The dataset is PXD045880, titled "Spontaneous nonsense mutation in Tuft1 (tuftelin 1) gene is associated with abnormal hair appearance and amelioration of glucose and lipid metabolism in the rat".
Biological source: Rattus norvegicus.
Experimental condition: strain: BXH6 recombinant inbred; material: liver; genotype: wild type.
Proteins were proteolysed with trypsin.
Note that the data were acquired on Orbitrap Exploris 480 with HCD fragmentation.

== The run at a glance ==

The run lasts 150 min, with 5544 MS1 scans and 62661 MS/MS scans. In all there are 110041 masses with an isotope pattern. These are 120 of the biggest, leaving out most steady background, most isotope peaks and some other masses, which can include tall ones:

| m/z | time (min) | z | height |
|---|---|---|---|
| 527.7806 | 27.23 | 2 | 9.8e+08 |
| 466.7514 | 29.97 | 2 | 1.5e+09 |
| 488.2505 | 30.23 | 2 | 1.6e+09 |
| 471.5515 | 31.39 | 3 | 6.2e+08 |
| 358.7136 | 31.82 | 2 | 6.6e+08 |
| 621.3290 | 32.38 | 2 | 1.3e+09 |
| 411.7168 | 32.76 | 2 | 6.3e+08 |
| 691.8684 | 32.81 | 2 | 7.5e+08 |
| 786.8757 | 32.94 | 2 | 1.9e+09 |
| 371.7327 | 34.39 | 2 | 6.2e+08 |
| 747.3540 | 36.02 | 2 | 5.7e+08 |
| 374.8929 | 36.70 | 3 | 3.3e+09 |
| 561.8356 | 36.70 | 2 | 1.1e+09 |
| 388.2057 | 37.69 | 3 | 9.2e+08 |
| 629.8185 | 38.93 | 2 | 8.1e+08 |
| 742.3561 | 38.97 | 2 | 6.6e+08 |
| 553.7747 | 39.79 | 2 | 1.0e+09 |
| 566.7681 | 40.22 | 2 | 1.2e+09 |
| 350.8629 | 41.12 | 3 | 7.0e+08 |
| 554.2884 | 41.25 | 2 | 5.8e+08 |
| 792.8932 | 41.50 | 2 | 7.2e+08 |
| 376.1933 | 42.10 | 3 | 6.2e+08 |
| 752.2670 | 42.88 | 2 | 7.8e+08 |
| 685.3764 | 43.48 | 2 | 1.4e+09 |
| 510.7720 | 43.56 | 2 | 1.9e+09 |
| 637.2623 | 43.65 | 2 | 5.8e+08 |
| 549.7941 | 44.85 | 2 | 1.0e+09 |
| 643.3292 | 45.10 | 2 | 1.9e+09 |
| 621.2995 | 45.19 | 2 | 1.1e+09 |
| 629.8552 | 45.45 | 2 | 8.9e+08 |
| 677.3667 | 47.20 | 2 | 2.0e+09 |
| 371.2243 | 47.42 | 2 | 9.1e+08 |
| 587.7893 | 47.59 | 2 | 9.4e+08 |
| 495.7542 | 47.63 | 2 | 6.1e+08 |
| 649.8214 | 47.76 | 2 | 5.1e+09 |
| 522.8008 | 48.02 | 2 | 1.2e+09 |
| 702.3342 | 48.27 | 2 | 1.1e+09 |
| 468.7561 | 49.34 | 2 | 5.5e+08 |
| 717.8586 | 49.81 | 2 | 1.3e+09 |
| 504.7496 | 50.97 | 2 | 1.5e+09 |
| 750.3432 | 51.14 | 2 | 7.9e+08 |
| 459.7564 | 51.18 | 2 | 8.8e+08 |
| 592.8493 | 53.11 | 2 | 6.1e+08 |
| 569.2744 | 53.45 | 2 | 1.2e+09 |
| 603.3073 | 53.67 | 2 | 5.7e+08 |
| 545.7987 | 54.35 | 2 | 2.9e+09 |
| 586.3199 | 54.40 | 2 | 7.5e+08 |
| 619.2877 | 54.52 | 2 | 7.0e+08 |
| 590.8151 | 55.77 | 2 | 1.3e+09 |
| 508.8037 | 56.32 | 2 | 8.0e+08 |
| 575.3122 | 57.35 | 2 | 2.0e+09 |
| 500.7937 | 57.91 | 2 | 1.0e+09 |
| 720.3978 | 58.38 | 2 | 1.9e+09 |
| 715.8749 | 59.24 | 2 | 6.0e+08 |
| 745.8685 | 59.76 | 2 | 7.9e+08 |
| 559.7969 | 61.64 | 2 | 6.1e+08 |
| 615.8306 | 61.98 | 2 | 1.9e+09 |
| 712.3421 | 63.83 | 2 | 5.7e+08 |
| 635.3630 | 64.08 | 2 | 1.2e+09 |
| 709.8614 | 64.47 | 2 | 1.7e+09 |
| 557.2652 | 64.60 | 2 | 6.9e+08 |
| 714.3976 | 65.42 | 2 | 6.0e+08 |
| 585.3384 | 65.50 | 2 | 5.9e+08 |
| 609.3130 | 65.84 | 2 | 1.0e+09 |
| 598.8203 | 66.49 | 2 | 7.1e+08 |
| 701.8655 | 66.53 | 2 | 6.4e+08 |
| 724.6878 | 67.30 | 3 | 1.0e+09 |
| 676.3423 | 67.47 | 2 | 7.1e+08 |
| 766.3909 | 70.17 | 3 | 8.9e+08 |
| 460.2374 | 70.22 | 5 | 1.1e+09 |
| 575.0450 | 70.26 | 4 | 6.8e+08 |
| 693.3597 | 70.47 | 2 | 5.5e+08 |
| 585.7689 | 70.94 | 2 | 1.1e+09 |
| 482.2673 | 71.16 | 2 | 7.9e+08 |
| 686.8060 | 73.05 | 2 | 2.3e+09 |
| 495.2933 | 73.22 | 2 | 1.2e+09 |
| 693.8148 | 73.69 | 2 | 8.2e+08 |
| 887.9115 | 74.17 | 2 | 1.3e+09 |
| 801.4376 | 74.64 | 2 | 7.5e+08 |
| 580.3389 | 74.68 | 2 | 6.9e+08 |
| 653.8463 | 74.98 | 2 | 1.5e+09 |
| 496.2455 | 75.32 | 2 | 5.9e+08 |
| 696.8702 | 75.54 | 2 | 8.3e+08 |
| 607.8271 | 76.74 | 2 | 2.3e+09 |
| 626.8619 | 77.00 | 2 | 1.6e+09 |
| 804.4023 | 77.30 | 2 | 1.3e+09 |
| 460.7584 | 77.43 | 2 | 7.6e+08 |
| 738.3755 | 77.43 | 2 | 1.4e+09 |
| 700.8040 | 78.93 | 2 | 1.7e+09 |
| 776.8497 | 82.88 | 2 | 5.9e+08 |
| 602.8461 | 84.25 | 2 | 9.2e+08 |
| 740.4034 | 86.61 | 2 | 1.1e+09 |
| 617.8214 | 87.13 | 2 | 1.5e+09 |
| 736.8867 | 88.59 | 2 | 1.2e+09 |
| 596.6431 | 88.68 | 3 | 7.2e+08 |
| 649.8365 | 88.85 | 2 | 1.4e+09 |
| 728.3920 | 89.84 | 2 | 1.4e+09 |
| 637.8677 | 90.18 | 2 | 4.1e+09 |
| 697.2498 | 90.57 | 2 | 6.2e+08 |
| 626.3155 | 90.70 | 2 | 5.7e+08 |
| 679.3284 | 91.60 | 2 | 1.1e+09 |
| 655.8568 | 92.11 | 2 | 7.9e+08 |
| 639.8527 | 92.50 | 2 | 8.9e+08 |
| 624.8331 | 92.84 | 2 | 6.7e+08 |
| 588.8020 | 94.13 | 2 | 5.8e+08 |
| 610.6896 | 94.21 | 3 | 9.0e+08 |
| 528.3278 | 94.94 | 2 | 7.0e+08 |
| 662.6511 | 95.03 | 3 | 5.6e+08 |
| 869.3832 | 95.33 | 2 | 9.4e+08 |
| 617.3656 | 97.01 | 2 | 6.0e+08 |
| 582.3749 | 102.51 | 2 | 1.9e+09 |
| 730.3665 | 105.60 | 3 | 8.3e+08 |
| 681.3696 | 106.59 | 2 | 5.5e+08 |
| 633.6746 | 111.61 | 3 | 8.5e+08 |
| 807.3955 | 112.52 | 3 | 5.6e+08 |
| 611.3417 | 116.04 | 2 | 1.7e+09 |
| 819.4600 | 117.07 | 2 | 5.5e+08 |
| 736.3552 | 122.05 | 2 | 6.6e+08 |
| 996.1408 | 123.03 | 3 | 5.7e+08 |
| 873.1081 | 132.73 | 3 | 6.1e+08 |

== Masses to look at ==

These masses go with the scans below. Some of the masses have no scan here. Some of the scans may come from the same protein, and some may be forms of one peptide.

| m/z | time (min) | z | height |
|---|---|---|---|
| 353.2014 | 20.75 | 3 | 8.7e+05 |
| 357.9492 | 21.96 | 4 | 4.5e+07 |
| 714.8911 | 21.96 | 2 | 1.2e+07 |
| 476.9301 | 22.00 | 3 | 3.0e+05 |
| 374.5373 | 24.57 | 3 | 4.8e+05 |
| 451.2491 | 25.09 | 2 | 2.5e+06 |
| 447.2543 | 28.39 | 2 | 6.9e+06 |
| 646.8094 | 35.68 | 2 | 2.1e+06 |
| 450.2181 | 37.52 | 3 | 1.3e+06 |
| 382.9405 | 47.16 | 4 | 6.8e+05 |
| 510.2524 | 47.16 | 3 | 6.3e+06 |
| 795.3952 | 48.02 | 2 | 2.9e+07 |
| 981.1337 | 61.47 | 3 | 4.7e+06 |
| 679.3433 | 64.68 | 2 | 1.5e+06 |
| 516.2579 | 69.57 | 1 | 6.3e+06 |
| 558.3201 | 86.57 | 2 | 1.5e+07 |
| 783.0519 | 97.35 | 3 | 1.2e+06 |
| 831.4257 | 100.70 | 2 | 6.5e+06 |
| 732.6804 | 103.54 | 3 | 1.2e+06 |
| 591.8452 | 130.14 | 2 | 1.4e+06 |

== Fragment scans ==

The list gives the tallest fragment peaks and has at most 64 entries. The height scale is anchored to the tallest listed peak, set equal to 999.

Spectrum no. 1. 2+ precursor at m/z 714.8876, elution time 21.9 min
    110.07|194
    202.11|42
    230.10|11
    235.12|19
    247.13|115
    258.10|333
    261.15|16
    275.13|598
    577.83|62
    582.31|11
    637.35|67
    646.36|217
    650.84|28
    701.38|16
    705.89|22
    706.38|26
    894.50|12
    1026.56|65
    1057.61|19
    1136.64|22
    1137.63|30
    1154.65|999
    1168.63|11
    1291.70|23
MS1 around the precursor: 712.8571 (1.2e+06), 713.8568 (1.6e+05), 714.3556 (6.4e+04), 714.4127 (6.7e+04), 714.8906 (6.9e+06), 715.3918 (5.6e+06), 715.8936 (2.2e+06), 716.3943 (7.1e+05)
Peptide: HHPSIRPTLEGGK [0.90]
Protein: Electron transfer flavoprotein-ubiquinone oxidoreductase, mitochondrial (Etfdh, Q6UPE1)
Assignments:
    110.07|194 [immonium H]
    202.11|42 [none]
    230.10|11 [none]
    235.12|19 [int(HP)]
    247.13|115 [a2]
    258.10|333 [none]
    261.15|16 [y3]
    275.13|598 [b2]
    577.83|62 [y11^2]
    582.31|11 [none]
    637.35|67 [y12-H2O^2]
    646.36|217 [y12^2]
    650.84|28 [none]
    701.38|16 [y7]
    705.89|22 [parent-H2O^2]
    706.38|26 [parent-NH3^2]
    894.50|12 [none]
    1026.56|65 [none]
    1057.61|19 [none]
    1136.64|22 [y11-H2O]
    1137.63|30 [y11-NH3]
    1154.65|999 [y11]
    1168.63|11 [b10]
    1291.70|23 [y12]

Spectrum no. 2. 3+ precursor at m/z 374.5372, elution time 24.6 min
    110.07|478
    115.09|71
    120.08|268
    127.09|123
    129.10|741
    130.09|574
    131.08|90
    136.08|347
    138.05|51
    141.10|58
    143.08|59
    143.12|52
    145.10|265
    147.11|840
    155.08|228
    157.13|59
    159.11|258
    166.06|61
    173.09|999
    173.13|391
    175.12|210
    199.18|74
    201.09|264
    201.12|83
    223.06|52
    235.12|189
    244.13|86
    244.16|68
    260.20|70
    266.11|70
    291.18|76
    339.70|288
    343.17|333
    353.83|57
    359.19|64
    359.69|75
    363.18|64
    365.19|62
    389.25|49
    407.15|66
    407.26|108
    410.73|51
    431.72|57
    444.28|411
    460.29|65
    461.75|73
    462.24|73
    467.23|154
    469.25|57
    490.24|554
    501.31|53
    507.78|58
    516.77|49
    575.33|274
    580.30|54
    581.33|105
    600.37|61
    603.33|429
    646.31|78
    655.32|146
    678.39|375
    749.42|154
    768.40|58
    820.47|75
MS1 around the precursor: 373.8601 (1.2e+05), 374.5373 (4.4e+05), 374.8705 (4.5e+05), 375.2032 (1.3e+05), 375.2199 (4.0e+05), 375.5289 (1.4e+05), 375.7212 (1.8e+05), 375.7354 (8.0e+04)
Peptide: AETAAPHPSLK [0.99]
Protein: GATA zinc finger domain containing 2A (Gatad2a, A0ABK0LDI1)
Assignments:
    110.07|478 [immonium H]
    115.09|71 [int(AA-CO)]
    120.08|268 [none]
    127.09|123 [none]
    129.10|741 [y1-H2O]
    130.09|574 [y1-NH3]
    131.08|90 [none]
    136.08|347 [none]
    138.05|51 [none]
    141.10|58 [none]
    143.08|59 [int(AA)]
    143.12|52 [none]
    145.10|265 [none]
    147.11|840 [y1]
    155.08|228 [none]
    157.13|59 [none]
    159.11|258 [none]
    166.06|61 [none]
    173.09|999 [a2]
    173.13|391 [int(SL-CO)]
    175.12|210 [none]
    199.18|74 [none]
    201.09|264 [b2]
    201.12|83 [int(SL)]
    223.06|52 [none]
    235.12|189 [int(PH)]
    244.13|86 [int(TAA)]
    244.16|68 [none]
    260.20|70 [y2]
    266.11|70 [none]
    291.18|76 [y5^2]
    339.70|288 [y6^2]
    343.17|333 [none]
    353.83|57 [none]
    359.19|64 [none]
    359.69|75 [none]
    363.18|64 [none]
    365.19|62 [none]
    389.25|49 [none]
    407.15|66 [none]
    407.26|108 [none]
    410.73|51 [y8^2]
    431.72|57 [none]
    444.28|411 [y4]
    460.29|65 [none]
    461.75|73 [none]
    462.24|73 [none]
    467.23|154 [none]
    469.25|57 [none]
    490.24|554 [none]
    501.31|53 [none]
    507.78|58 [none]
    516.77|49 [none]
    575.33|274 [none]
    580.30|54 [none]
    581.33|105 [y5]
    600.37|61 [none]
    603.33|429 [none]
    646.31|78 [none]
    655.32|146 [none]
    678.39|375 [y6]
    749.42|154 [y7]
    768.40|58 [none]
    820.47|75 [y8]

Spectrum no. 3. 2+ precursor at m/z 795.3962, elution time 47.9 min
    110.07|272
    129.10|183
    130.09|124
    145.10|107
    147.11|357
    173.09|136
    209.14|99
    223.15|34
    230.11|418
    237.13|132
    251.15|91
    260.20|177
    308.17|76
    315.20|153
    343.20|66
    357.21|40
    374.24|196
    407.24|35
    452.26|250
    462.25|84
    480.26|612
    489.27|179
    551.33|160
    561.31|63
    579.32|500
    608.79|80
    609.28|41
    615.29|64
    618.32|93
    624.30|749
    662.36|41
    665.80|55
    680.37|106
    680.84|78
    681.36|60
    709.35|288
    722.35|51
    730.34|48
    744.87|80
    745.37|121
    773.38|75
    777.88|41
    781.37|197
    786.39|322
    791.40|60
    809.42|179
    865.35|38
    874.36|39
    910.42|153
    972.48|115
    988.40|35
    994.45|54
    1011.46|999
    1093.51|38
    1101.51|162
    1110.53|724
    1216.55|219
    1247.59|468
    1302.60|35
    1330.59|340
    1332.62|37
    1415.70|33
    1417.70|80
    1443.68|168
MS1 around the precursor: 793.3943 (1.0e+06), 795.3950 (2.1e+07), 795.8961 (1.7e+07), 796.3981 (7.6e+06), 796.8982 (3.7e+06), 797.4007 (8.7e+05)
Peptide: TAGLHVTEYEDNLK [0.99]
Protein: Electron transfer flavoprotein-ubiquinone oxidoreductase, mitochondrial (Etfdh, Q6UPE1)
Assignments:
    110.07|272 [immonium H]
    129.10|183 [y1-H2O]
    130.09|124 [y1-NH3]
    145.10|107 [a2]
    147.11|357 [y1]
    173.09|136 [b2]
    209.14|99 [int(HV-CO)]
    223.15|34 [int(LH-CO)]
    230.11|418 [b3]
    237.13|132 [int(HV)]
    251.15|91 [int(LH)]
    260.20|177 [y2]
    308.17|76 [int(GLH)]
    315.20|153 [a4]
    343.20|66 [b4]
    357.21|40 [y3-NH3]
    374.24|196 [y3]
    407.24|35 [int(GLHV)]
    452.26|250 [a5]
    462.25|84 [b5-H2O]
    480.26|612 [b5]
    489.27|179 [y4]
    551.33|160 [none]
    561.31|63 [b6-H2O]
    579.32|500 [b6]
    608.79|80 [none]
    609.28|41 [none]
    615.29|64 [y10-H2O^2]
    618.32|93 [y5]
    624.30|749 [y10^2]
    662.36|41 [b7-H2O]
    665.80|55 [b12^2]
    680.37|106 [b7]
    680.84|78 [y11^2]
    681.36|60 [none]
    709.35|288 [y12^2]
    722.35|51 [b13^2]
    730.34|48 [none]
    744.87|80 [y13^2]
    745.37|121 [y13^2+i]
    773.38|75 [none]
    777.88|41 [none]
    781.37|197 [y6]
    786.39|322 [parent-H2O^2]
    791.40|60 [b8-H2O]
    809.42|179 [b8]
    865.35|38 [none]
    874.36|39 [none]
    910.42|153 [y7]
    972.48|115 [b9]
    988.40|35 [none]
    994.45|54 [y8-NH3]
    1011.46|999 [y8]
    1093.51|38 [y9-NH3]
    1101.51|162 [b10]
    1110.53|724 [y9]
    1216.55|219 [b11]
    1247.59|468 [y10]
    1302.60|35 [a12]
    1330.59|340 [b12]
    1332.62|37 [none]
    1415.70|33 [none]
    1417.70|80 [y12]
    1443.68|168 [b13]

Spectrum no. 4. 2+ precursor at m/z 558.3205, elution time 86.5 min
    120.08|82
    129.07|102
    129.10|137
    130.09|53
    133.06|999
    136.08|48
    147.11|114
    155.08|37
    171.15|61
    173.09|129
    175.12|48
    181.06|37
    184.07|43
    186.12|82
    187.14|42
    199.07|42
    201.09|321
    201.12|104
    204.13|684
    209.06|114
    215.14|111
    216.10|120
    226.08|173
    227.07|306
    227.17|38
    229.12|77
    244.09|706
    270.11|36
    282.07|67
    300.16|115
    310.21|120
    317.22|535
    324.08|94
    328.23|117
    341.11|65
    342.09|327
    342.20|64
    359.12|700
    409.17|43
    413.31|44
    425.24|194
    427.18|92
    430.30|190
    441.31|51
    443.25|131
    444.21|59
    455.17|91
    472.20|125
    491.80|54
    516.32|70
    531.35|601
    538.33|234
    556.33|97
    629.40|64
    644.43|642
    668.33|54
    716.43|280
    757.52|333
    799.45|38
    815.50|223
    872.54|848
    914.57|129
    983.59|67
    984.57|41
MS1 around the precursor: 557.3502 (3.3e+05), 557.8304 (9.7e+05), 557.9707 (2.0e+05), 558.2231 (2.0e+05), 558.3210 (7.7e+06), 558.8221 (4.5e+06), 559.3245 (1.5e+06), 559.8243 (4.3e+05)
Peptide: DQDLITIIGK [0.99]
Protein: Vigilin (Hdlbp, Q9Z1A6)
Assignments:
    120.08|82 [none]
    129.07|102 [none]
    129.10|137 [y1-H2O]
    130.09|53 [y1-NH3]
    133.06|999 [none]
    136.08|48 [none]
    147.11|114 [y1]
    155.08|37 [none]
    171.15|61 [none]
    173.09|129 [none]
    175.12|48 [none]
    181.06|37 [none]
    184.07|43 [none]
    186.12|82 [y2-H2O]
    187.14|42 [int(IT-CO)]
    199.07|42 [none]
    201.09|321 [none]
    201.12|104 [int(DL-CO)]
    204.13|684 [y2]
    209.06|114 [none]
    215.14|111 [int(IT)]
    216.10|120 [a2]
    226.08|173 [b2-H2O]
    227.07|306 [b2-NH3]
    227.17|38 [int(LI)]
    229.12|77 [int(DL)]
    244.09|706 [b2]
    270.11|36 [none]
    282.07|67 [none]
    300.16|115 [none]
    310.21|120 [int(LIT-H2O)]
    317.22|535 [y3]
    324.08|94 [none]
    328.23|117 [int(LIT)]
    341.11|65 [b3-H2O]
    342.09|327 [b3-NH3]
    342.20|64 [int(DLI)]
    359.12|700 [b3]
    409.17|43 [none]
    413.31|44 [none]
    425.24|194 [none]
    427.18|92 [none]
    430.30|190 [y4]
    441.31|51 [int(LITI)]
    443.25|131 [int(DLIT)]
    444.21|59 [a4]
    455.17|91 [b4-NH3]
    472.20|125 [b4]
    491.80|54 [y9-H2O^2]
    516.32|70 [none]
    531.35|601 [y5]
    538.33|234 [none]
    556.33|97 [none]
    629.40|64 [none]
    644.43|642 [y6]
    668.33|54 [none]
    716.43|280 [none]
    757.52|333 [y7]
    799.45|38 [none]
    815.50|223 [none]
    872.54|848 [y8]
    914.57|129 [none]
    983.59|67 [none]
    984.57|41 [none]

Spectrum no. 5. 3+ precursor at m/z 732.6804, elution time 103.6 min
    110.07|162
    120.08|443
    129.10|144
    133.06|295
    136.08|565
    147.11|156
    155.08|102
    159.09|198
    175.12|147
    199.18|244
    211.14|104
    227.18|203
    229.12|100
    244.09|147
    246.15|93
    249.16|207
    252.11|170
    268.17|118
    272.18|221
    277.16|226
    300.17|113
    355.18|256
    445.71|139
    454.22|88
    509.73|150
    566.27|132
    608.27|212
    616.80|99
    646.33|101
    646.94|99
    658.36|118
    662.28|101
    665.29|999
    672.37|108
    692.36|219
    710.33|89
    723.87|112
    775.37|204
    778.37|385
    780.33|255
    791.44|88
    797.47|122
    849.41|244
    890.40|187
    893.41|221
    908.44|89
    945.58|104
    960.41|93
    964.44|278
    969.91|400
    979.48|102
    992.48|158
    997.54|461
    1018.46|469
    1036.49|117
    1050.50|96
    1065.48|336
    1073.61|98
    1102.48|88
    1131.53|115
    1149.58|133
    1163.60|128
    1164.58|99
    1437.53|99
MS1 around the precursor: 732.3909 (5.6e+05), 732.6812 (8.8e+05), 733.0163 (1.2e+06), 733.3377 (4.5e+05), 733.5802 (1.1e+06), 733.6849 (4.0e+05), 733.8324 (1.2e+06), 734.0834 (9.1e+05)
Peptide: NHPEPSLDQLTDALGGNLC[Methylthio]R [0.99]
Protein: Aldehyde oxidase 1 (Aox1, Q9Z0U5)
Assignments:
    110.07|162 [immonium H]
    120.08|443 [none]
    129.10|144 [none]
    133.06|295 [none]
    136.08|565 [none]
    147.11|156 [none]
    155.08|102 [none]
    159.09|198 [none]
    175.12|147 [y1]
    199.18|244 [none]
    211.14|104 [none]
    227.18|203 [none]
    229.12|100 [none]
    244.09|147 [none]
    246.15|93 [none]
    249.16|207 [none]
    252.11|170 [b2]
    268.17|118 [none]
    272.18|221 [none]
    277.16|226 [none]
    300.17|113 [none]
    355.18|256 [none]
    445.71|139 [b8^2]
    454.22|88 [none]
    509.73|150 [b9^2]
    566.27|132 [b10^2]
    608.27|212 [y5]
    616.80|99 [b11^2]
    646.33|101 [none]
    646.94|99 [none]
    658.36|118 [none]
    662.28|101 [b6]
    665.29|999 [y6]
    672.37|108 [none]
    692.36|219 [none]
    710.33|89 [none]
    723.87|112 [none]
    775.37|204 [b7]
    778.37|385 [y7]
    780.33|255 [none]
    791.44|88 [none]
    797.47|122 [none]
    849.41|244 [y8]
    890.40|187 [b8]
    893.41|221 [none]
    908.44|89 [none]
    945.58|104 [none]
    960.41|93 [none]
    964.44|278 [y9]
    969.91|400 [none]
    979.48|102 [none]
    992.48|158 [none]
    997.54|461 [none]
    1018.46|469 [b9]
    1036.49|117 [none]
    1050.50|96 [none]
    1065.48|336 [y10]
    1073.61|98 [none]
    1102.48|88 [none]
    1131.53|115 [b10]
    1149.58|133 [none]
    1163.60|128 [none]
    1164.58|99 [none]
    1437.53|99 [none]

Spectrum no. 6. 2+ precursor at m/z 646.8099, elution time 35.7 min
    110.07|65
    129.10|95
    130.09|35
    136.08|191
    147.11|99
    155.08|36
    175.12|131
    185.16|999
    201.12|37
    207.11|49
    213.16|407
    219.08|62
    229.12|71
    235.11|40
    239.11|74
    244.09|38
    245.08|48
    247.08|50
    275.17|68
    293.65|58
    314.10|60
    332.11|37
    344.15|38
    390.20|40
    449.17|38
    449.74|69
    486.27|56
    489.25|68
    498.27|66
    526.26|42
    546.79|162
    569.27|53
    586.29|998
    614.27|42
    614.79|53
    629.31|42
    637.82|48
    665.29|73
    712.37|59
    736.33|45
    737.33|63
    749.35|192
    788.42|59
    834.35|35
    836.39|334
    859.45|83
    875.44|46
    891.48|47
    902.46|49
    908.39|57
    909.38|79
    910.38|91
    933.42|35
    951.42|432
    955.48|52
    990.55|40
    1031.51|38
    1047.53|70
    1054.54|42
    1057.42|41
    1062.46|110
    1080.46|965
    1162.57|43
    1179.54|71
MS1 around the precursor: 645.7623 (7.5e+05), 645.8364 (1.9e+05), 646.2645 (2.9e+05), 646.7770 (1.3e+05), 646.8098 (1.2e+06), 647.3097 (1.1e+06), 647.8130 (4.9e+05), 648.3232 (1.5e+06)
Peptide: LVEDSYPGQER [0.99]
Protein: Ectonucleoside triphosphate diphosphohydrolase 8 (Entpd8, Q5DRK1)
Assignments:
    110.07|65 [none]
    129.10|95 [none]
    130.09|35 [none]
    136.08|191 [immonium Y]
    147.11|99 [none]
    155.08|36 [int(PG)]
    175.12|131 [y1]
    185.16|999 [a2]
    201.12|37 [int(VE-CO)]
    207.11|49 [none]
    213.16|407 [b2]
    219.08|62 [none]
    229.12|71 [int(VE)]
    235.11|40 [none]
    239.11|74 [none]
    244.09|38 [none]
    245.08|48 [int(ED)]
    247.08|50 [none]
    275.17|68 [none]
    293.65|58 [y5^2]
    314.10|60 [int(EDS-H2O)]
    332.11|37 [int(EDS)]
    344.15|38 [int(VED)]
    390.20|40 [none]
    449.17|38 [none]
    449.74|69 [none]
    486.27|56 [none]
    489.25|68 [y4]
    498.27|66 [none]
    526.26|42 [none]
    546.79|162 [none]
    569.27|53 [y5-NH3]
    586.29|998 [y5]
    614.27|42 [none]
    614.79|53 [none]
    629.31|42 [none]
    637.82|48 [none]
    665.29|73 [none]
    712.37|59 [none]
    736.33|45 [none]
    737.33|63 [none]
    749.35|192 [y6]
    788.42|59 [none]
    834.35|35 [none]
    836.39|334 [y7]
    859.45|83 [none]
    875.44|46 [none]
    891.48|47 [none]
    902.46|49 [none]
    908.39|57 [none]
    909.38|79 [none]
    910.38|91 [none]
    933.42|35 [none]
    951.42|432 [y8]
    955.48|52 [none]
    990.55|40 [none]
    1031.51|38 [none]
    1047.53|70 [none]
    1054.54|42 [none]
    1057.42|41 [none]
    1062.46|110 [y9-H2O]
    1080.46|965 [y9]
    1162.57|43 [none]
    1179.54|71 [y10]

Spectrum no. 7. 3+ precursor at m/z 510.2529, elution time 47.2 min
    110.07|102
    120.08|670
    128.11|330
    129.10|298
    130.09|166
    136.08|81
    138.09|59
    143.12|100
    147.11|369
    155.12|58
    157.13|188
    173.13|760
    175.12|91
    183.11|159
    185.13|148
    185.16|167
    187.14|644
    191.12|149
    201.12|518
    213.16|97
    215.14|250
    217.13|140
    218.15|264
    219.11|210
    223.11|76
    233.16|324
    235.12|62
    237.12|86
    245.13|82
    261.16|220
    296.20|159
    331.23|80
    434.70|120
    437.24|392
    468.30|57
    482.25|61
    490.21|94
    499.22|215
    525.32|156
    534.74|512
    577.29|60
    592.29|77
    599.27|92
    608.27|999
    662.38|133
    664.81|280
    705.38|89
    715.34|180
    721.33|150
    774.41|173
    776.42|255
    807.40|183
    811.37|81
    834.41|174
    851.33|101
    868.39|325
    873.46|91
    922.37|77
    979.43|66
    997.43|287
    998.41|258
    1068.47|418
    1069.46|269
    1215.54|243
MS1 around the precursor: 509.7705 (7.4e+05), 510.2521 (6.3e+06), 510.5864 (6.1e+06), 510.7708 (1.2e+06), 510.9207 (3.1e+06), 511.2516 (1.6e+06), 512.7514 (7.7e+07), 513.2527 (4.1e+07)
Peptide: VTIFAEGC[Methylthio]HGHLAK [0.99]
Protein: Electron transfer flavoprotein-ubiquinone oxidoreductase, mitochondrial (Etfdh, Q6UPE1)
Assignments:
    110.07|102 [immonium H]
    120.08|670 [immonium F]
    128.11|330 [none]
    129.10|298 [y1-H2O]
    130.09|166 [y1-NH3]
    136.08|81 [none]
    138.09|59 [none]
    143.12|100 [none]
    147.11|369 [y1]
    155.12|58 [none]
    157.13|188 [int(LA-CO)]
    173.13|760 [a2]
    175.12|91 [none]
    183.11|159 [b2-H2O]
    185.13|148 [int(LA)]
    185.16|167 [none]
    187.14|644 [int(TI-CO)]
    191.12|149 [int(FA-CO)]
    201.12|518 [b2]
    213.16|97 [none]
    215.14|250 [int(TI)]
    217.13|140 [none]
    218.15|264 [y2]
    219.11|210 [int(FA)]
    223.11|76 [none]
    233.16|324 [int(IF-CO)]
    235.12|62 [none]
    237.12|86 [none]
    245.13|82 [none]
    261.16|220 [int(IF)]
    296.20|159 [b3-H2O]
    331.23|80 [y3]
    434.70|120 [y8^2]
    437.24|392 [none]
    468.30|57 [y4]
    482.25|61 [none]
    490.21|94 [y9-H2O^2]
    499.22|215 [y9^2]
    525.32|156 [y5]
    534.74|512 [y10^2]
    577.29|60 [none]
    592.29|77 [none]
    599.27|92 [y11-H2O^2]
    608.27|999 [y11^2]
    662.38|133 [y6]
    664.81|280 [y12^2]
    705.38|89 [none]
    715.34|180 [y13^2]
    721.33|150 [none]
    774.41|173 [none]
    776.42|255 [none]
    807.40|183 [none]
    811.37|81 [y7]
    834.41|174 [none]
    851.33|101 [none]
    868.39|325 [y8]
    873.46|91 [none]
    922.37|77 [none]
    979.43|66 [y9-H2O]
    997.43|287 [y9]
    998.41|258 [none]
    1068.47|418 [y10]
    1069.46|269 [none]
    1215.54|243 [y11]

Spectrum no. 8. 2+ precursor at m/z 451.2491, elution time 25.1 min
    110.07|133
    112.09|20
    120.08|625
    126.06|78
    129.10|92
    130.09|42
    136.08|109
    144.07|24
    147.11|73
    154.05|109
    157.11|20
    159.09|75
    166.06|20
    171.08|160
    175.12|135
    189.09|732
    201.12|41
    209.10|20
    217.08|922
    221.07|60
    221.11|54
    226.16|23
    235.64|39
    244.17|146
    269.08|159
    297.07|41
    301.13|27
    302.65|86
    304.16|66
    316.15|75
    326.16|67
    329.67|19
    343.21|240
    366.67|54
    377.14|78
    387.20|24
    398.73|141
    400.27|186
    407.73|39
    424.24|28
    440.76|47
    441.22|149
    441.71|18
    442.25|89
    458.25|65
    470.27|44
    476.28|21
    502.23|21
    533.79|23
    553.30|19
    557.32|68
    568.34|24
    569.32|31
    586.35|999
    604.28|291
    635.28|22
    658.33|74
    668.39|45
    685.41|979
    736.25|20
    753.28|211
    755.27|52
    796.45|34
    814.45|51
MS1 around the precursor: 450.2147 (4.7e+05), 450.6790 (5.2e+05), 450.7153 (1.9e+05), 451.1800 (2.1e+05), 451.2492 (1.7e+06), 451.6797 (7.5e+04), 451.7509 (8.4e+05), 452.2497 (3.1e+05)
Peptide: SEVWRPK [0.99]
Protein: Metabolism of cobalamin associated A (Mmaa, A0ABK0LT57)
Assignments:
    110.07|133 [none]
    112.09|20 [immonium R-NH3]
    120.08|625 [none]
    126.06|78 [none]
    129.10|92 [y1-H2O]
    130.09|42 [y1-NH3]
    136.08|109 [none]
    144.07|24 [none]
    147.11|73 [y1]
    154.05|109 [none]
    157.11|20 [none]
    159.09|75 [immonium W]
    166.06|20 [none]
    171.08|160 [none]
    175.12|135 [none]
    189.09|732 [a2]
    201.12|41 [none]
    209.10|20 [none]
    217.08|922 [b2]
    221.07|60 [none]
    221.11|54 [none]
    226.16|23 [y2-H2O]
    235.64|39 [none]
    244.17|146 [y2]
    269.08|159 [none]
    297.07|41 [none]
    301.13|27 [none]
    302.65|86 [none]
    304.16|66 [none]
    316.15|75 [b3]
    326.16|67 [none]
    329.67|19 [b5^2]
    343.21|240 [y5^2]
    366.67|54 [none]
    377.14|78 [none]
    387.20|24 [none]
    398.73|141 [y6-H2O^2]
    400.27|186 [y3]
    407.73|39 [y6^2]
    424.24|28 [none]
    440.76|47 [none]
    441.22|149 [none]
    441.71|18 [none]
    442.25|89 [none]
    458.25|65 [none]
    470.27|44 [none]
    476.28|21 [none]
    502.23|21 [b4]
    533.79|23 [none]
    553.30|19 [none]
    557.32|68 [none]
    568.34|24 [y4-H2O]
    569.32|31 [y4-NH3]
    586.35|999 [y4]
    604.28|291 [none]
    635.28|22 [none]
    658.33|74 [b5]
    668.39|45 [y5-NH3]
    685.41|979 [y5]
    736.25|20 [none]
    753.28|211 [none]
    755.27|52 [none]
    796.45|34 [y6-H2O]
    814.45|51 [y6]

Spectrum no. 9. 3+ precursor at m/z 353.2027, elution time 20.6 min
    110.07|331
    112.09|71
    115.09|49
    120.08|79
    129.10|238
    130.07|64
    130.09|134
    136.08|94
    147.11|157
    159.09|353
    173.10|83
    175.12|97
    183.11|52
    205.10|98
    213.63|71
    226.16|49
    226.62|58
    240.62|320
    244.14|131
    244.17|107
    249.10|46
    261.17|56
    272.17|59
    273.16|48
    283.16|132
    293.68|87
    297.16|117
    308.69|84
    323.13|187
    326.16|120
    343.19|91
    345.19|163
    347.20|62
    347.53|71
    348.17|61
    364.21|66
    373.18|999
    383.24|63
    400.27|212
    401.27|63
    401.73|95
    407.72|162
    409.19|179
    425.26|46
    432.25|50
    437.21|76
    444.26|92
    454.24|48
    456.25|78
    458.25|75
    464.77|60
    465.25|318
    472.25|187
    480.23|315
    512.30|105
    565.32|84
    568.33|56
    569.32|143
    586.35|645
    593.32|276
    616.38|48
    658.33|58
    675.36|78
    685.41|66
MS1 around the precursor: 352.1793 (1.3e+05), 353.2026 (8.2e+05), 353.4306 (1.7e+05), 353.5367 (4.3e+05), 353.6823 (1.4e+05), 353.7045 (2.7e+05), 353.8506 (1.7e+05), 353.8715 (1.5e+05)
Relative to scan 8, the neutral mass is about 156.10 Da heavier. Recurring here: scan 8's y1, y2, y3, y4 and y5. Shifted by that mass, divided by the ion's charge: scan 8's b2 to 373.18 (b3 here), b3 to 472.25 (b4 here), b4 to 658.33 (b5 here), b5^2 to 407.72 (b6^2 here).
Peptide: RSEVWRPK [0.99]
Protein: Metabolism of cobalamin associated A (Mmaa, A0ABK0LT57)
Assignments:
    110.07|331 [none]
    112.09|71 [immonium R-NH3]
    115.09|49 [none]
    120.08|79 [none]
    129.10|238 [y1-H2O]
    130.07|64 [none]
    130.09|134 [y1-NH3]
    136.08|94 [none]
    147.11|157 [y1]
    159.09|353 [immonium W]
    173.10|83 [none]
    175.12|97 [none]
    183.11|52 [none]
    205.10|98 [none]
    213.63|71 [none]
    226.16|49 [y2-H2O]
    226.62|58 [none]
    240.62|320 [none]
    244.14|131 [b2]
    244.17|107 [y2]
    249.10|46 [none]
    261.17|56 [none]
    272.17|59 [none]
    273.16|48 [none]
    283.16|132 [none]
    293.68|87 [y4^2]
    297.16|117 [none]
    308.69|84 [none]
    323.13|187 [none]
    326.16|120 [none]
    343.19|91 [int(WR)]
    345.19|163 [a3]
    347.20|62 [parent-H2O^3]
    347.53|71 [parent-NH3^3]
    348.17|61 [none]
    364.21|66 [none]
    373.18|999 [b3]
    383.24|63 [y3-NH3]
    400.27|212 [y3]
    401.27|63 [none]
    401.73|95 [none]
    407.72|162 [b6^2]
    409.19|179 [none]
    425.26|46 [none]
    432.25|50 [none]
    437.21|76 [none]
    444.26|92 [a4]
    454.24|48 [b4-H2O]
    456.25|78 [b7^2]
    458.25|75 [none]
    464.77|60 [none]
    465.25|318 [none]
    472.25|187 [b4]
    480.23|315 [none]
    512.30|105 [none]
    565.32|84 [none]
    568.33|56 [none]
    569.32|143 [y4-NH3]
    586.35|645 [y4]
    593.32|276 [none]
    616.38|48 [none]
    658.33|58 [b5]
    675.36|78 [none]
    685.41|66 [y5]

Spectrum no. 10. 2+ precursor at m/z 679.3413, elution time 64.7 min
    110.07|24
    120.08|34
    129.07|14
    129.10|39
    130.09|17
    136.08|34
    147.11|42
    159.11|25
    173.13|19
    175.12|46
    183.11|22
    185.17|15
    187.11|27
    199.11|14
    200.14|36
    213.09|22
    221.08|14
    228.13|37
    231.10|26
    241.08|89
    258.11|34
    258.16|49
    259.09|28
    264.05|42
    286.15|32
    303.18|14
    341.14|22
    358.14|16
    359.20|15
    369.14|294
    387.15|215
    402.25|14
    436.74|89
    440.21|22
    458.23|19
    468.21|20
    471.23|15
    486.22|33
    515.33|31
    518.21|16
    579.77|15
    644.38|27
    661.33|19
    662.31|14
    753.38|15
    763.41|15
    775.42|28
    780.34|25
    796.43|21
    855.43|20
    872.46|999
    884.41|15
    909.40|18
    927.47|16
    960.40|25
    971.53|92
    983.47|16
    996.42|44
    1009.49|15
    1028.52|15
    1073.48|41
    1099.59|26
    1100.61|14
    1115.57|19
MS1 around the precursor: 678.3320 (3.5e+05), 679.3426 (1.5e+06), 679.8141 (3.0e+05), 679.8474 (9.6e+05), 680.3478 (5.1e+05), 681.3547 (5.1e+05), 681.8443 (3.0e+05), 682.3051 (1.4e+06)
Peptide: EEQVPMELVQR [0.99]
Protein: Copper-transporting ATPase 2 (Atp7b, Q64535)
Assignments:
    110.07|24 [none]
    120.08|34 [none]
    129.07|14 [none]
    129.10|39 [none]
    130.09|17 [none]
    136.08|34 [none]
    147.11|42 [none]
    159.11|25 [none]
    173.13|19 [none]
    175.12|46 [y1]
    183.11|22 [none]
    185.17|15 [none]
    187.11|27 [none]
    199.11|14 [none]
    200.14|36 [int(QV-CO)]
    213.09|22 [none]
    221.08|14 [none]
    228.13|37 [int(QV)]
    231.10|26 [a2]
    241.08|89 [b2-H2O]
    258.11|34 [none]
    258.16|49 [none]
    259.09|28 [b2]
    264.05|42 [none]
    286.15|32 [y2-NH3]
    303.18|14 [y2]
    341.14|22 [none]
    358.14|16 [int(PME)]
    359.20|15 [none]
    369.14|294 [b3-H2O]
    387.15|215 [b3]
    402.25|14 [y3]
    436.74|89 [y7^2]
    440.21|22 [none]
    458.23|19 [a4]
    468.21|20 [b4-H2O]
    471.23|15 [none]
    486.22|33 [b4]
    515.33|31 [y4]
    518.21|16 [none]
    579.77|15 [none]
    644.38|27 [y5]
    661.33|19 [none]
    662.31|14 [none]
    753.38|15 [none]
    763.41|15 [none]
    775.42|28 [y6]
    780.34|25 [none]
    796.43|21 [none]
    855.43|20 [y7-NH3]
    872.46|999 [y7]
    884.41|15 [none]
    909.40|18 [none]
    927.47|16 [none]
    960.40|25 [none]
    971.53|92 [y8]
    983.47|16 [none]
    996.42|44 [none]
    1009.49|15 [none]
    1028.52|15 [none]
    1073.48|41 [none]
    1099.59|26 [y9]
    1100.61|14 [none]
    1115.57|19 [none]

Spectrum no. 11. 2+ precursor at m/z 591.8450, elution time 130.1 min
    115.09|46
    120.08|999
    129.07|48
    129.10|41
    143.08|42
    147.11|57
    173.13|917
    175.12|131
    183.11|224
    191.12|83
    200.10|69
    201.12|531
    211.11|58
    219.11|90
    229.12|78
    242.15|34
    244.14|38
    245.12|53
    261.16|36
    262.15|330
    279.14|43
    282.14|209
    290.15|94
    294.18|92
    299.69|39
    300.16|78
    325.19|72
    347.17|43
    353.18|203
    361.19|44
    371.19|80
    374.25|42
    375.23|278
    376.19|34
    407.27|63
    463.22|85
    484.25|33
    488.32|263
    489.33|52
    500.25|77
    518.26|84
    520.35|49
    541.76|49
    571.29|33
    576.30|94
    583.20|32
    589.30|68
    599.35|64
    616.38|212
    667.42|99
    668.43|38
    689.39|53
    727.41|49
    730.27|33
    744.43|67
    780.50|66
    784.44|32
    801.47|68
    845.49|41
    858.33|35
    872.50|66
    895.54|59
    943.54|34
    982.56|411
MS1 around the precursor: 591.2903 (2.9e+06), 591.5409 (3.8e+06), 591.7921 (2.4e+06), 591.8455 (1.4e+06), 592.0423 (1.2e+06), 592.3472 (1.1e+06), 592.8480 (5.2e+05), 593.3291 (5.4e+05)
Peptide: SLSDIFLLFK [0.99]
Protein: Translation initiation factor eIF2 assembly protein (Cdc123, Q62834)
Assignments:
    115.09|46 [none]
    120.08|999 [immonium F]
    129.07|48 [none]
    129.10|41 [y1-H2O]
    143.08|42 [none]
    147.11|57 [y1]
    173.13|917 [a2]
    175.12|131 [none]
    183.11|224 [b2-H2O]
    191.12|83 [none]
    200.10|69 [none]
    201.12|531 [b2]
    211.11|58 [none]
    219.11|90 [none]
    229.12|78 [int(DI)]
    242.15|34 [none]
    244.14|38 [none]
    245.12|53 [none]
    261.16|36 [int(IF)]
    262.15|330 [none]
    279.14|43 [none]
    282.14|209 [none]
    290.15|94 [none]
    294.18|92 [y2]
    299.69|39 [none]
    300.16|78 [none]
    325.19|72 [none]
    347.17|43 [none]
    353.18|203 [none]
    361.19|44 [none]
    371.19|80 [none]
    374.25|42 [int(IFL)]
    375.23|278 [none]
    376.19|34 [int(DIF)]
    407.27|63 [y3]
    463.22|85 [none]
    484.25|33 [none]
    488.32|263 [none]
    489.33|52 [none]
    500.25|77 [none]
    518.26|84 [none]
    520.35|49 [y4]
    541.76|49 [none]
    571.29|33 [none]
    576.30|94 [none]
    583.20|32 [none]
    589.30|68 [none]
    599.35|64 [none]
    616.38|212 [none]
    667.42|99 [y5]
    668.43|38 [none]
    689.39|53 [none]
    727.41|49 [none]
    730.27|33 [none]
    744.43|67 [none]
    780.50|66 [y6]
    784.44|32 [none]
    801.47|68 [none]
    845.49|41 [none]
    858.33|35 [none]
    872.50|66 [none]
    895.54|59 [y7]
    943.54|34 [none]
    982.56|411 [y8]

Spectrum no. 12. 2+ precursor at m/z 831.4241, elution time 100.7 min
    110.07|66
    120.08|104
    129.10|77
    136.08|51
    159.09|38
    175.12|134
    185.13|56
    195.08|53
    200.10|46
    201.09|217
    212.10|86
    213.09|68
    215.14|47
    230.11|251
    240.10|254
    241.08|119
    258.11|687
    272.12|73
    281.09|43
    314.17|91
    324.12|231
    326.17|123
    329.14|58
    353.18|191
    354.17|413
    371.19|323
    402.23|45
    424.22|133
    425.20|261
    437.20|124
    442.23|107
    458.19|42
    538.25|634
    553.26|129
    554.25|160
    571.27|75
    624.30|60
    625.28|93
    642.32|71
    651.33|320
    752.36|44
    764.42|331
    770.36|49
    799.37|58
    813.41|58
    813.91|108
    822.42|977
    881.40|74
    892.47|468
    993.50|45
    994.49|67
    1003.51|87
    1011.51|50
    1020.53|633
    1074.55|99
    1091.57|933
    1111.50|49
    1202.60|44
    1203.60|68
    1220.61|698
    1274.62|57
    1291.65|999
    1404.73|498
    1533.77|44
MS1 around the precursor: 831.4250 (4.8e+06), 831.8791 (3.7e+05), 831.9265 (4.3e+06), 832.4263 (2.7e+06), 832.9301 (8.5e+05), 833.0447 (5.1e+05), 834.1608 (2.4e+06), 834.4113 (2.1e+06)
Peptide: QEIAEAQQLITIC[Methylthio]R [0.99]
Protein: Coatomer subunit alpha (Copa, B5DFK1)
Assignments:
    110.07|66 [none]
    120.08|104 [none]
    129.10|77 [none]
    136.08|51 [none]
    159.09|38 [none]
    175.12|134 [y1]
    185.13|56 [int(IA)]
    195.08|53 [none]
    200.10|46 [int(AQ)]
    201.09|217 [int(AE)]
    212.10|86 [none]
    213.09|68 [none]
    215.14|47 [int(IT)]
    230.11|251 [a2]
    240.10|254 [b2-H2O]
    241.08|119 [b2-NH3]
    258.11|687 [b2]
    272.12|73 [int(AEA)]
    281.09|43 [none]
    314.17|91 [int(EIA)]
    324.12|231 [y2]
    326.17|123 [none]
    329.14|58 [int(EAQ)]
    353.18|191 [b3-H2O]
    354.17|413 [b3-NH3]
    371.19|323 [b3]
    402.23|45 [none]
    424.22|133 [b4-H2O]
    425.20|261 [b4-NH3]
    437.20|124 [y3]
    442.23|107 [b4]
    458.19|42 [none]
    538.25|634 [y4]
    553.26|129 [b5-H2O]
    554.25|160 [b5-NH3]
    571.27|75 [b5]
    624.30|60 [b6-H2O]
    625.28|93 [b6-NH3]
    642.32|71 [none]
    651.33|320 [y5]
    752.36|44 [b7-H2O]
    764.42|331 [y6]
    770.36|49 [b7]
    799.37|58 [none]
    813.41|58 [none]
    813.91|108 [none]
    822.42|977 [parent-H2O^2]
    881.40|74 [b8-NH3]
    892.47|468 [y7]
    993.50|45 [b9-H2O]
    994.49|67 [b9-NH3]
    1003.51|87 [y8-NH3]
    1011.51|50 [b9]
    1020.53|633 [y8]
    1074.55|99 [y9-NH3]
    1091.57|933 [y9]
    1111.50|49 [none]
    1202.60|44 [y10-H2O]
    1203.60|68 [none]
    1220.61|698 [y10]
    1274.62|57 [y11-NH3]
    1291.65|999 [y11]
    1404.73|498 [y12]
    1533.77|44 [y13]

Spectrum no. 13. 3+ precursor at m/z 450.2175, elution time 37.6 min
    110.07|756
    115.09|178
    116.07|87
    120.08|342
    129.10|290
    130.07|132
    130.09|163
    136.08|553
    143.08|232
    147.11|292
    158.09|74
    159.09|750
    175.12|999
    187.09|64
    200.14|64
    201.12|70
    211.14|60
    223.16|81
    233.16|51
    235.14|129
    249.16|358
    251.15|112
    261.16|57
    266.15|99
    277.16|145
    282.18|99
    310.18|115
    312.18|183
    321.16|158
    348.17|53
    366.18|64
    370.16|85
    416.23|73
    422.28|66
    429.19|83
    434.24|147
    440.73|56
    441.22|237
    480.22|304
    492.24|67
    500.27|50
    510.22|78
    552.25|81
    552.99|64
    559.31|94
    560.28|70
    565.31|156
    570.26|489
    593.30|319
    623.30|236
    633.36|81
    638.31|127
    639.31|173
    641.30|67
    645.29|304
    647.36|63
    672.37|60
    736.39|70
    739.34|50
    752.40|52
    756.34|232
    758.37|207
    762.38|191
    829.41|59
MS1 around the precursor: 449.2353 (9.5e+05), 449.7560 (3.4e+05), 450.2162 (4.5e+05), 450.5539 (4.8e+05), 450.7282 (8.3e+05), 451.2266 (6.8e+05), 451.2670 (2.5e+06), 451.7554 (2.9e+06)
Peptide: HLDNLWEEHR [0.99]
Protein: E3 ubiquitin-protein ligase RNF14 (Rnf14, A6J3G1)
Assignments:
    110.07|756 [immonium H]
    115.09|178 [none]
    116.07|87 [none]
    120.08|342 [none]
    129.10|290 [none]
    130.07|132 [none]
    130.09|163 [none]
    136.08|553 [none]
    143.08|232 [none]
    147.11|292 [none]
    158.09|74 [y1-NH3]
    159.09|750 [immonium W]
    175.12|999 [y1]
    187.09|64 [none]
    200.14|64 [none]
    201.12|70 [none]
    211.14|60 [none]
    223.16|81 [a2]
    233.16|51 [none]
    235.14|129 [none]
    249.16|358 [none]
    251.15|112 [b2]
    261.16|57 [none]
    266.15|99 [none]
    277.16|145 [none]
    282.18|99 [none]
    310.18|115 [none]
    312.18|183 [y2]
    321.16|158 [none]
    348.17|53 [b3-H2O]
    366.18|64 [b3]
    370.16|85 [y5-NH3^2]
    416.23|73 [none]
    422.28|66 [none]
    429.19|83 [none]
    434.24|147 [none]
    440.73|56 [none]
    441.22|237 [y3]
    480.22|304 [b4]
    492.24|67 [y7^2]
    500.27|50 [none]
    510.22|78 [none]
    552.25|81 [y4-H2O]
    552.99|64 [none]
    559.31|94 [none]
    560.28|70 [none]
    565.31|156 [a5]
    570.26|489 [y4]
    593.30|319 [b5]
    623.30|236 [none]
    633.36|81 [none]
    638.31|127 [none]
    639.31|173 [none]
    641.30|67 [none]
    645.29|304 [none]
    647.36|63 [none]
    672.37|60 [none]
    736.39|70 [none]
    739.34|50 [none]
    752.40|52 [none]
    756.34|232 [y5]
    758.37|207 [none]
    762.38|191 [none]
    829.41|59 [none]

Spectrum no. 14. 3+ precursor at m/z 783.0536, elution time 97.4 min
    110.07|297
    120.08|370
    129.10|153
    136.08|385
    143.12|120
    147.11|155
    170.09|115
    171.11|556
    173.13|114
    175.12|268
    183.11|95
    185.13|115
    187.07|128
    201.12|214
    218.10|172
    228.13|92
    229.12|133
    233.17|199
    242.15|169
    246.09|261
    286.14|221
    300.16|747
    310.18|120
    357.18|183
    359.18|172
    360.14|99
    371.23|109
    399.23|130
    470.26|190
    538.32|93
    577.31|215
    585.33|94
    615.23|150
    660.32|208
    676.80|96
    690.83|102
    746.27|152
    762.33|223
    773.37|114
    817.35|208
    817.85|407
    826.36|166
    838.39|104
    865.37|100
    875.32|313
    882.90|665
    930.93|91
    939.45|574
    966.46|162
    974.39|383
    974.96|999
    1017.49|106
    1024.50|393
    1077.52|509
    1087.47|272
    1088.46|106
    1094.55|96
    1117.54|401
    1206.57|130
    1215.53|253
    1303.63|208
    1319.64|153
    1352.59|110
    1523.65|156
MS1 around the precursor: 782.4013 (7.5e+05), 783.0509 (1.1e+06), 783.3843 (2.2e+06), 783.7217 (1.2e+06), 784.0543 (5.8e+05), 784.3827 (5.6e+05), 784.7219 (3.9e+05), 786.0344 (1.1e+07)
Peptide: LGEVALLQGNHQIVEMC[Methylthio]YQR [0.99]
Protein: Coatomer subunit alpha (Copa, B5DFK1)
Assignments:
    110.07|297 [immonium H]
    120.08|370 [none]
    129.10|153 [none]
    136.08|385 [immonium Y]
    143.12|120 [a2]
    147.11|155 [none]
    170.09|115 [none]
    171.11|556 [b2]
    173.13|114 [none]
    175.12|268 [y1]
    183.11|95 [none]
    185.13|115 [int(AL)]
    187.07|128 [int(GE)]
    201.12|214 [int(EV-CO)]
    218.10|172 [none]
    228.13|92 [none]
    229.12|133 [int(EV)]
    233.17|199 [none]
    242.15|169 [int(LQ)]
    246.09|261 [none]
    286.14|221 [int(GEV)]
    300.16|747 [b3]
    310.18|120 [none]
    357.18|183 [int(GEVA)]
    359.18|172 [none]
    360.14|99 [none]
    371.23|109 [a4]
    399.23|130 [b4]
    470.26|190 [b5]
    538.32|93 [none]
    577.31|215 [none]
    585.33|94 [none]
    615.23|150 [y4]
    660.32|208 [none]
    676.80|96 [y10^2]
    690.83|102 [none]
    746.27|152 [y5]
    762.33|223 [y12^2]
    773.37|114 [none]
    817.35|208 [y13-H2O^2]
    817.85|407 [y13-NH3^2]
    826.36|166 [y13^2]
    838.39|104 [none]
    865.37|100 [none]
    875.32|313 [y6]
    882.90|665 [y14^2]
    930.93|91 [y15-NH3^2]
    939.45|574 [y15^2]
    966.46|162 [y16-NH3^2]
    974.39|383 [y7]
    974.96|999 [y16^2]
    1017.49|106 [none]
    1024.50|393 [y17^2]
    1077.52|509 [none]
    1087.47|272 [y8]
    1088.46|106 [none]
    1094.55|96 [none]
    1117.54|401 [y19^2]
    1206.57|130 [none]
    1215.53|253 [y9]
    1303.63|208 [none]
    1319.64|153 [none]
    1352.59|110 [y10]
    1523.65|156 [y12]

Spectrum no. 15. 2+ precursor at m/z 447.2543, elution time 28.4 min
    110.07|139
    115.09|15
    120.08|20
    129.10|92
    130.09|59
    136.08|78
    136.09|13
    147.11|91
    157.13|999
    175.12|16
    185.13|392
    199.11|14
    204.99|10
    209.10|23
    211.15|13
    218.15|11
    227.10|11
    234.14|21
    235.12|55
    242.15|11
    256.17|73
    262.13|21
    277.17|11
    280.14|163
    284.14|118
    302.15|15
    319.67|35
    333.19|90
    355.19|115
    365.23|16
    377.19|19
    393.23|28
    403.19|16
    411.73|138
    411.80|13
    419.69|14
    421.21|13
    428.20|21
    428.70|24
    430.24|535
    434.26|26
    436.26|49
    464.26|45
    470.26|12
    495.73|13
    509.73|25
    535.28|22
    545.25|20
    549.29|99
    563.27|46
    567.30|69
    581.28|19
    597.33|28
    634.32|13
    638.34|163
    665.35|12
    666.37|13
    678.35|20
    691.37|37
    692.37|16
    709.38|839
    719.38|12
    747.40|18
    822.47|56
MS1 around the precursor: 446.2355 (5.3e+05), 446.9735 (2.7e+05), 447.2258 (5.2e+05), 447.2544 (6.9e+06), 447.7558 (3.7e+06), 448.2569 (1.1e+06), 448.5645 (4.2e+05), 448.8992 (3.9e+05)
Peptide: ALAAHPWK [0.99]
Protein: Mitochondrial inner membrane protein Mpv17 (Mpv17, Q5BK62)
Assignments:
    110.07|139 [immonium H]
    115.09|15 [none]
    120.08|20 [none]
    129.10|92 [y1-H2O]
    130.09|59 [y1-NH3]
    136.08|78 [none]
    136.09|13 [none]
    147.11|91 [y1]
    157.13|999 [a2]
    175.12|16 [none]
    185.13|392 [b2]
    199.11|14 [none]
    204.99|10 [none]
    209.10|23 [int(AH)]
    211.15|13 [none]
    218.15|11 [none]
    227.10|11 [none]
    234.14|21 [none]
    235.12|55 [int(HP)]
    242.15|11 [none]
    256.17|73 [none]
    262.13|21 [none]
    277.17|11 [none]
    280.14|163 [int(AAH)]
    284.14|118 [none]
    302.15|15 [none]
    319.67|35 [y5^2]
    333.19|90 [y2]
    355.19|115 [y6^2]
    365.23|16 [none]
    377.19|19 [int(AAHP)]
    393.23|28 [int(LAAH)]
    403.19|16 [none]
    411.73|138 [y7^2]
    411.80|13 [none]
    419.69|14 [none]
    421.21|13 [none]
    428.20|21 [none]
    428.70|24 [none]
    430.24|535 [y3]
    434.26|26 [none]
    436.26|49 [a5]
    464.26|45 [b5]
    470.26|12 [none]
    495.73|13 [none]
    509.73|25 [none]
    535.28|22 [none]
    545.25|20 [none]
    549.29|99 [y4-H2O]
    563.27|46 [none]
    567.30|69 [y4]
    581.28|19 [none]
    597.33|28 [none]
    634.32|13 [none]
    638.34|163 [y5]
    665.35|12 [none]
    666.37|13 [none]
    678.35|20 [none]
    691.37|37 [none]
    692.37|16 [none]
    709.38|839 [y6]
    719.38|12 [none]
    747.40|18 [b7]
    822.47|56 [y7]

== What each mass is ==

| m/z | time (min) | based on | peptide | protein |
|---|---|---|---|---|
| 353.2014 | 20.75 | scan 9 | RSEVWRPK | Mmaa |
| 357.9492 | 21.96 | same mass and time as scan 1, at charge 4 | HHPSIRPTLEGGK | Etfdh |
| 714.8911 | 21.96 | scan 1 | HHPSIRPTLEGGK | Etfdh |
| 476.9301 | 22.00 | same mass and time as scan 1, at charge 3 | HHPSIRPTLEGGK | Etfdh |
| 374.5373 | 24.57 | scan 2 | AETAAPHPSLK | Gatad2a |
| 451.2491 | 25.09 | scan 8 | SEVWRPK | Mmaa |
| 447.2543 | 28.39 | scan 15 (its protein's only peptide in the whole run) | ALAAHPWK | Mpv17 (rests on one peptide) |
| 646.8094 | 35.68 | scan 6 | LVEDSYPGQER | Entpd8 |
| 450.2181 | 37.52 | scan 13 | HLDNLWEEHR | Rnf14 |
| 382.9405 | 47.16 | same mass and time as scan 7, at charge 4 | VTIFAEGC[Methylthio]HGHLAK | Etfdh |
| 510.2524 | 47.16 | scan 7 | VTIFAEGC[Methylthio]HGHLAK | Etfdh |
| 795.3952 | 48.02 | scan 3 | TAGLHVTEYEDNLK | Etfdh |
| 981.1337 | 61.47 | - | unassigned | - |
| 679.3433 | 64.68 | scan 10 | EEQVPMELVQR | Atp7b |
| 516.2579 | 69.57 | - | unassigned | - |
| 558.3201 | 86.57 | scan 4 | DQDLITIIGK | Hdlbp |
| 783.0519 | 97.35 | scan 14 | LGEVALLQGNHQIVEMC[Methylthio]YQR | Copa |
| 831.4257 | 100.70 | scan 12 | QEIAEAQQLITIC[Methylthio]R | Copa |
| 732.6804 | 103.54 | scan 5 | NHPEPSLDQLTDALGGNLC[Methylthio]R | Aox1 |
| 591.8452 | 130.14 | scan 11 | SLSDIFLLFK | Cdc123 |

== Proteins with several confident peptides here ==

- Scans 1, 3 and 7: 3 peptides of Electron transfer flavoprotein-ubiquinone oxidoreductase, mitochondrial (Etfdh, Q6UPE1). These scans cover residues 240-253, 344-356 and 426-439 of its 616 residues.
- Scans 8 and 9: 2 peptides of Metabolism of cobalamin associated A (Mmaa, A0ABK0LT57). These scans cover residues 313-320 of its 425 residues.
- Scans 12 and 14: 2 peptides of Coatomer subunit alpha (Copa, B5DFK1). These scans cover residues 677-696 and 1045-1058 of its 1224 residues.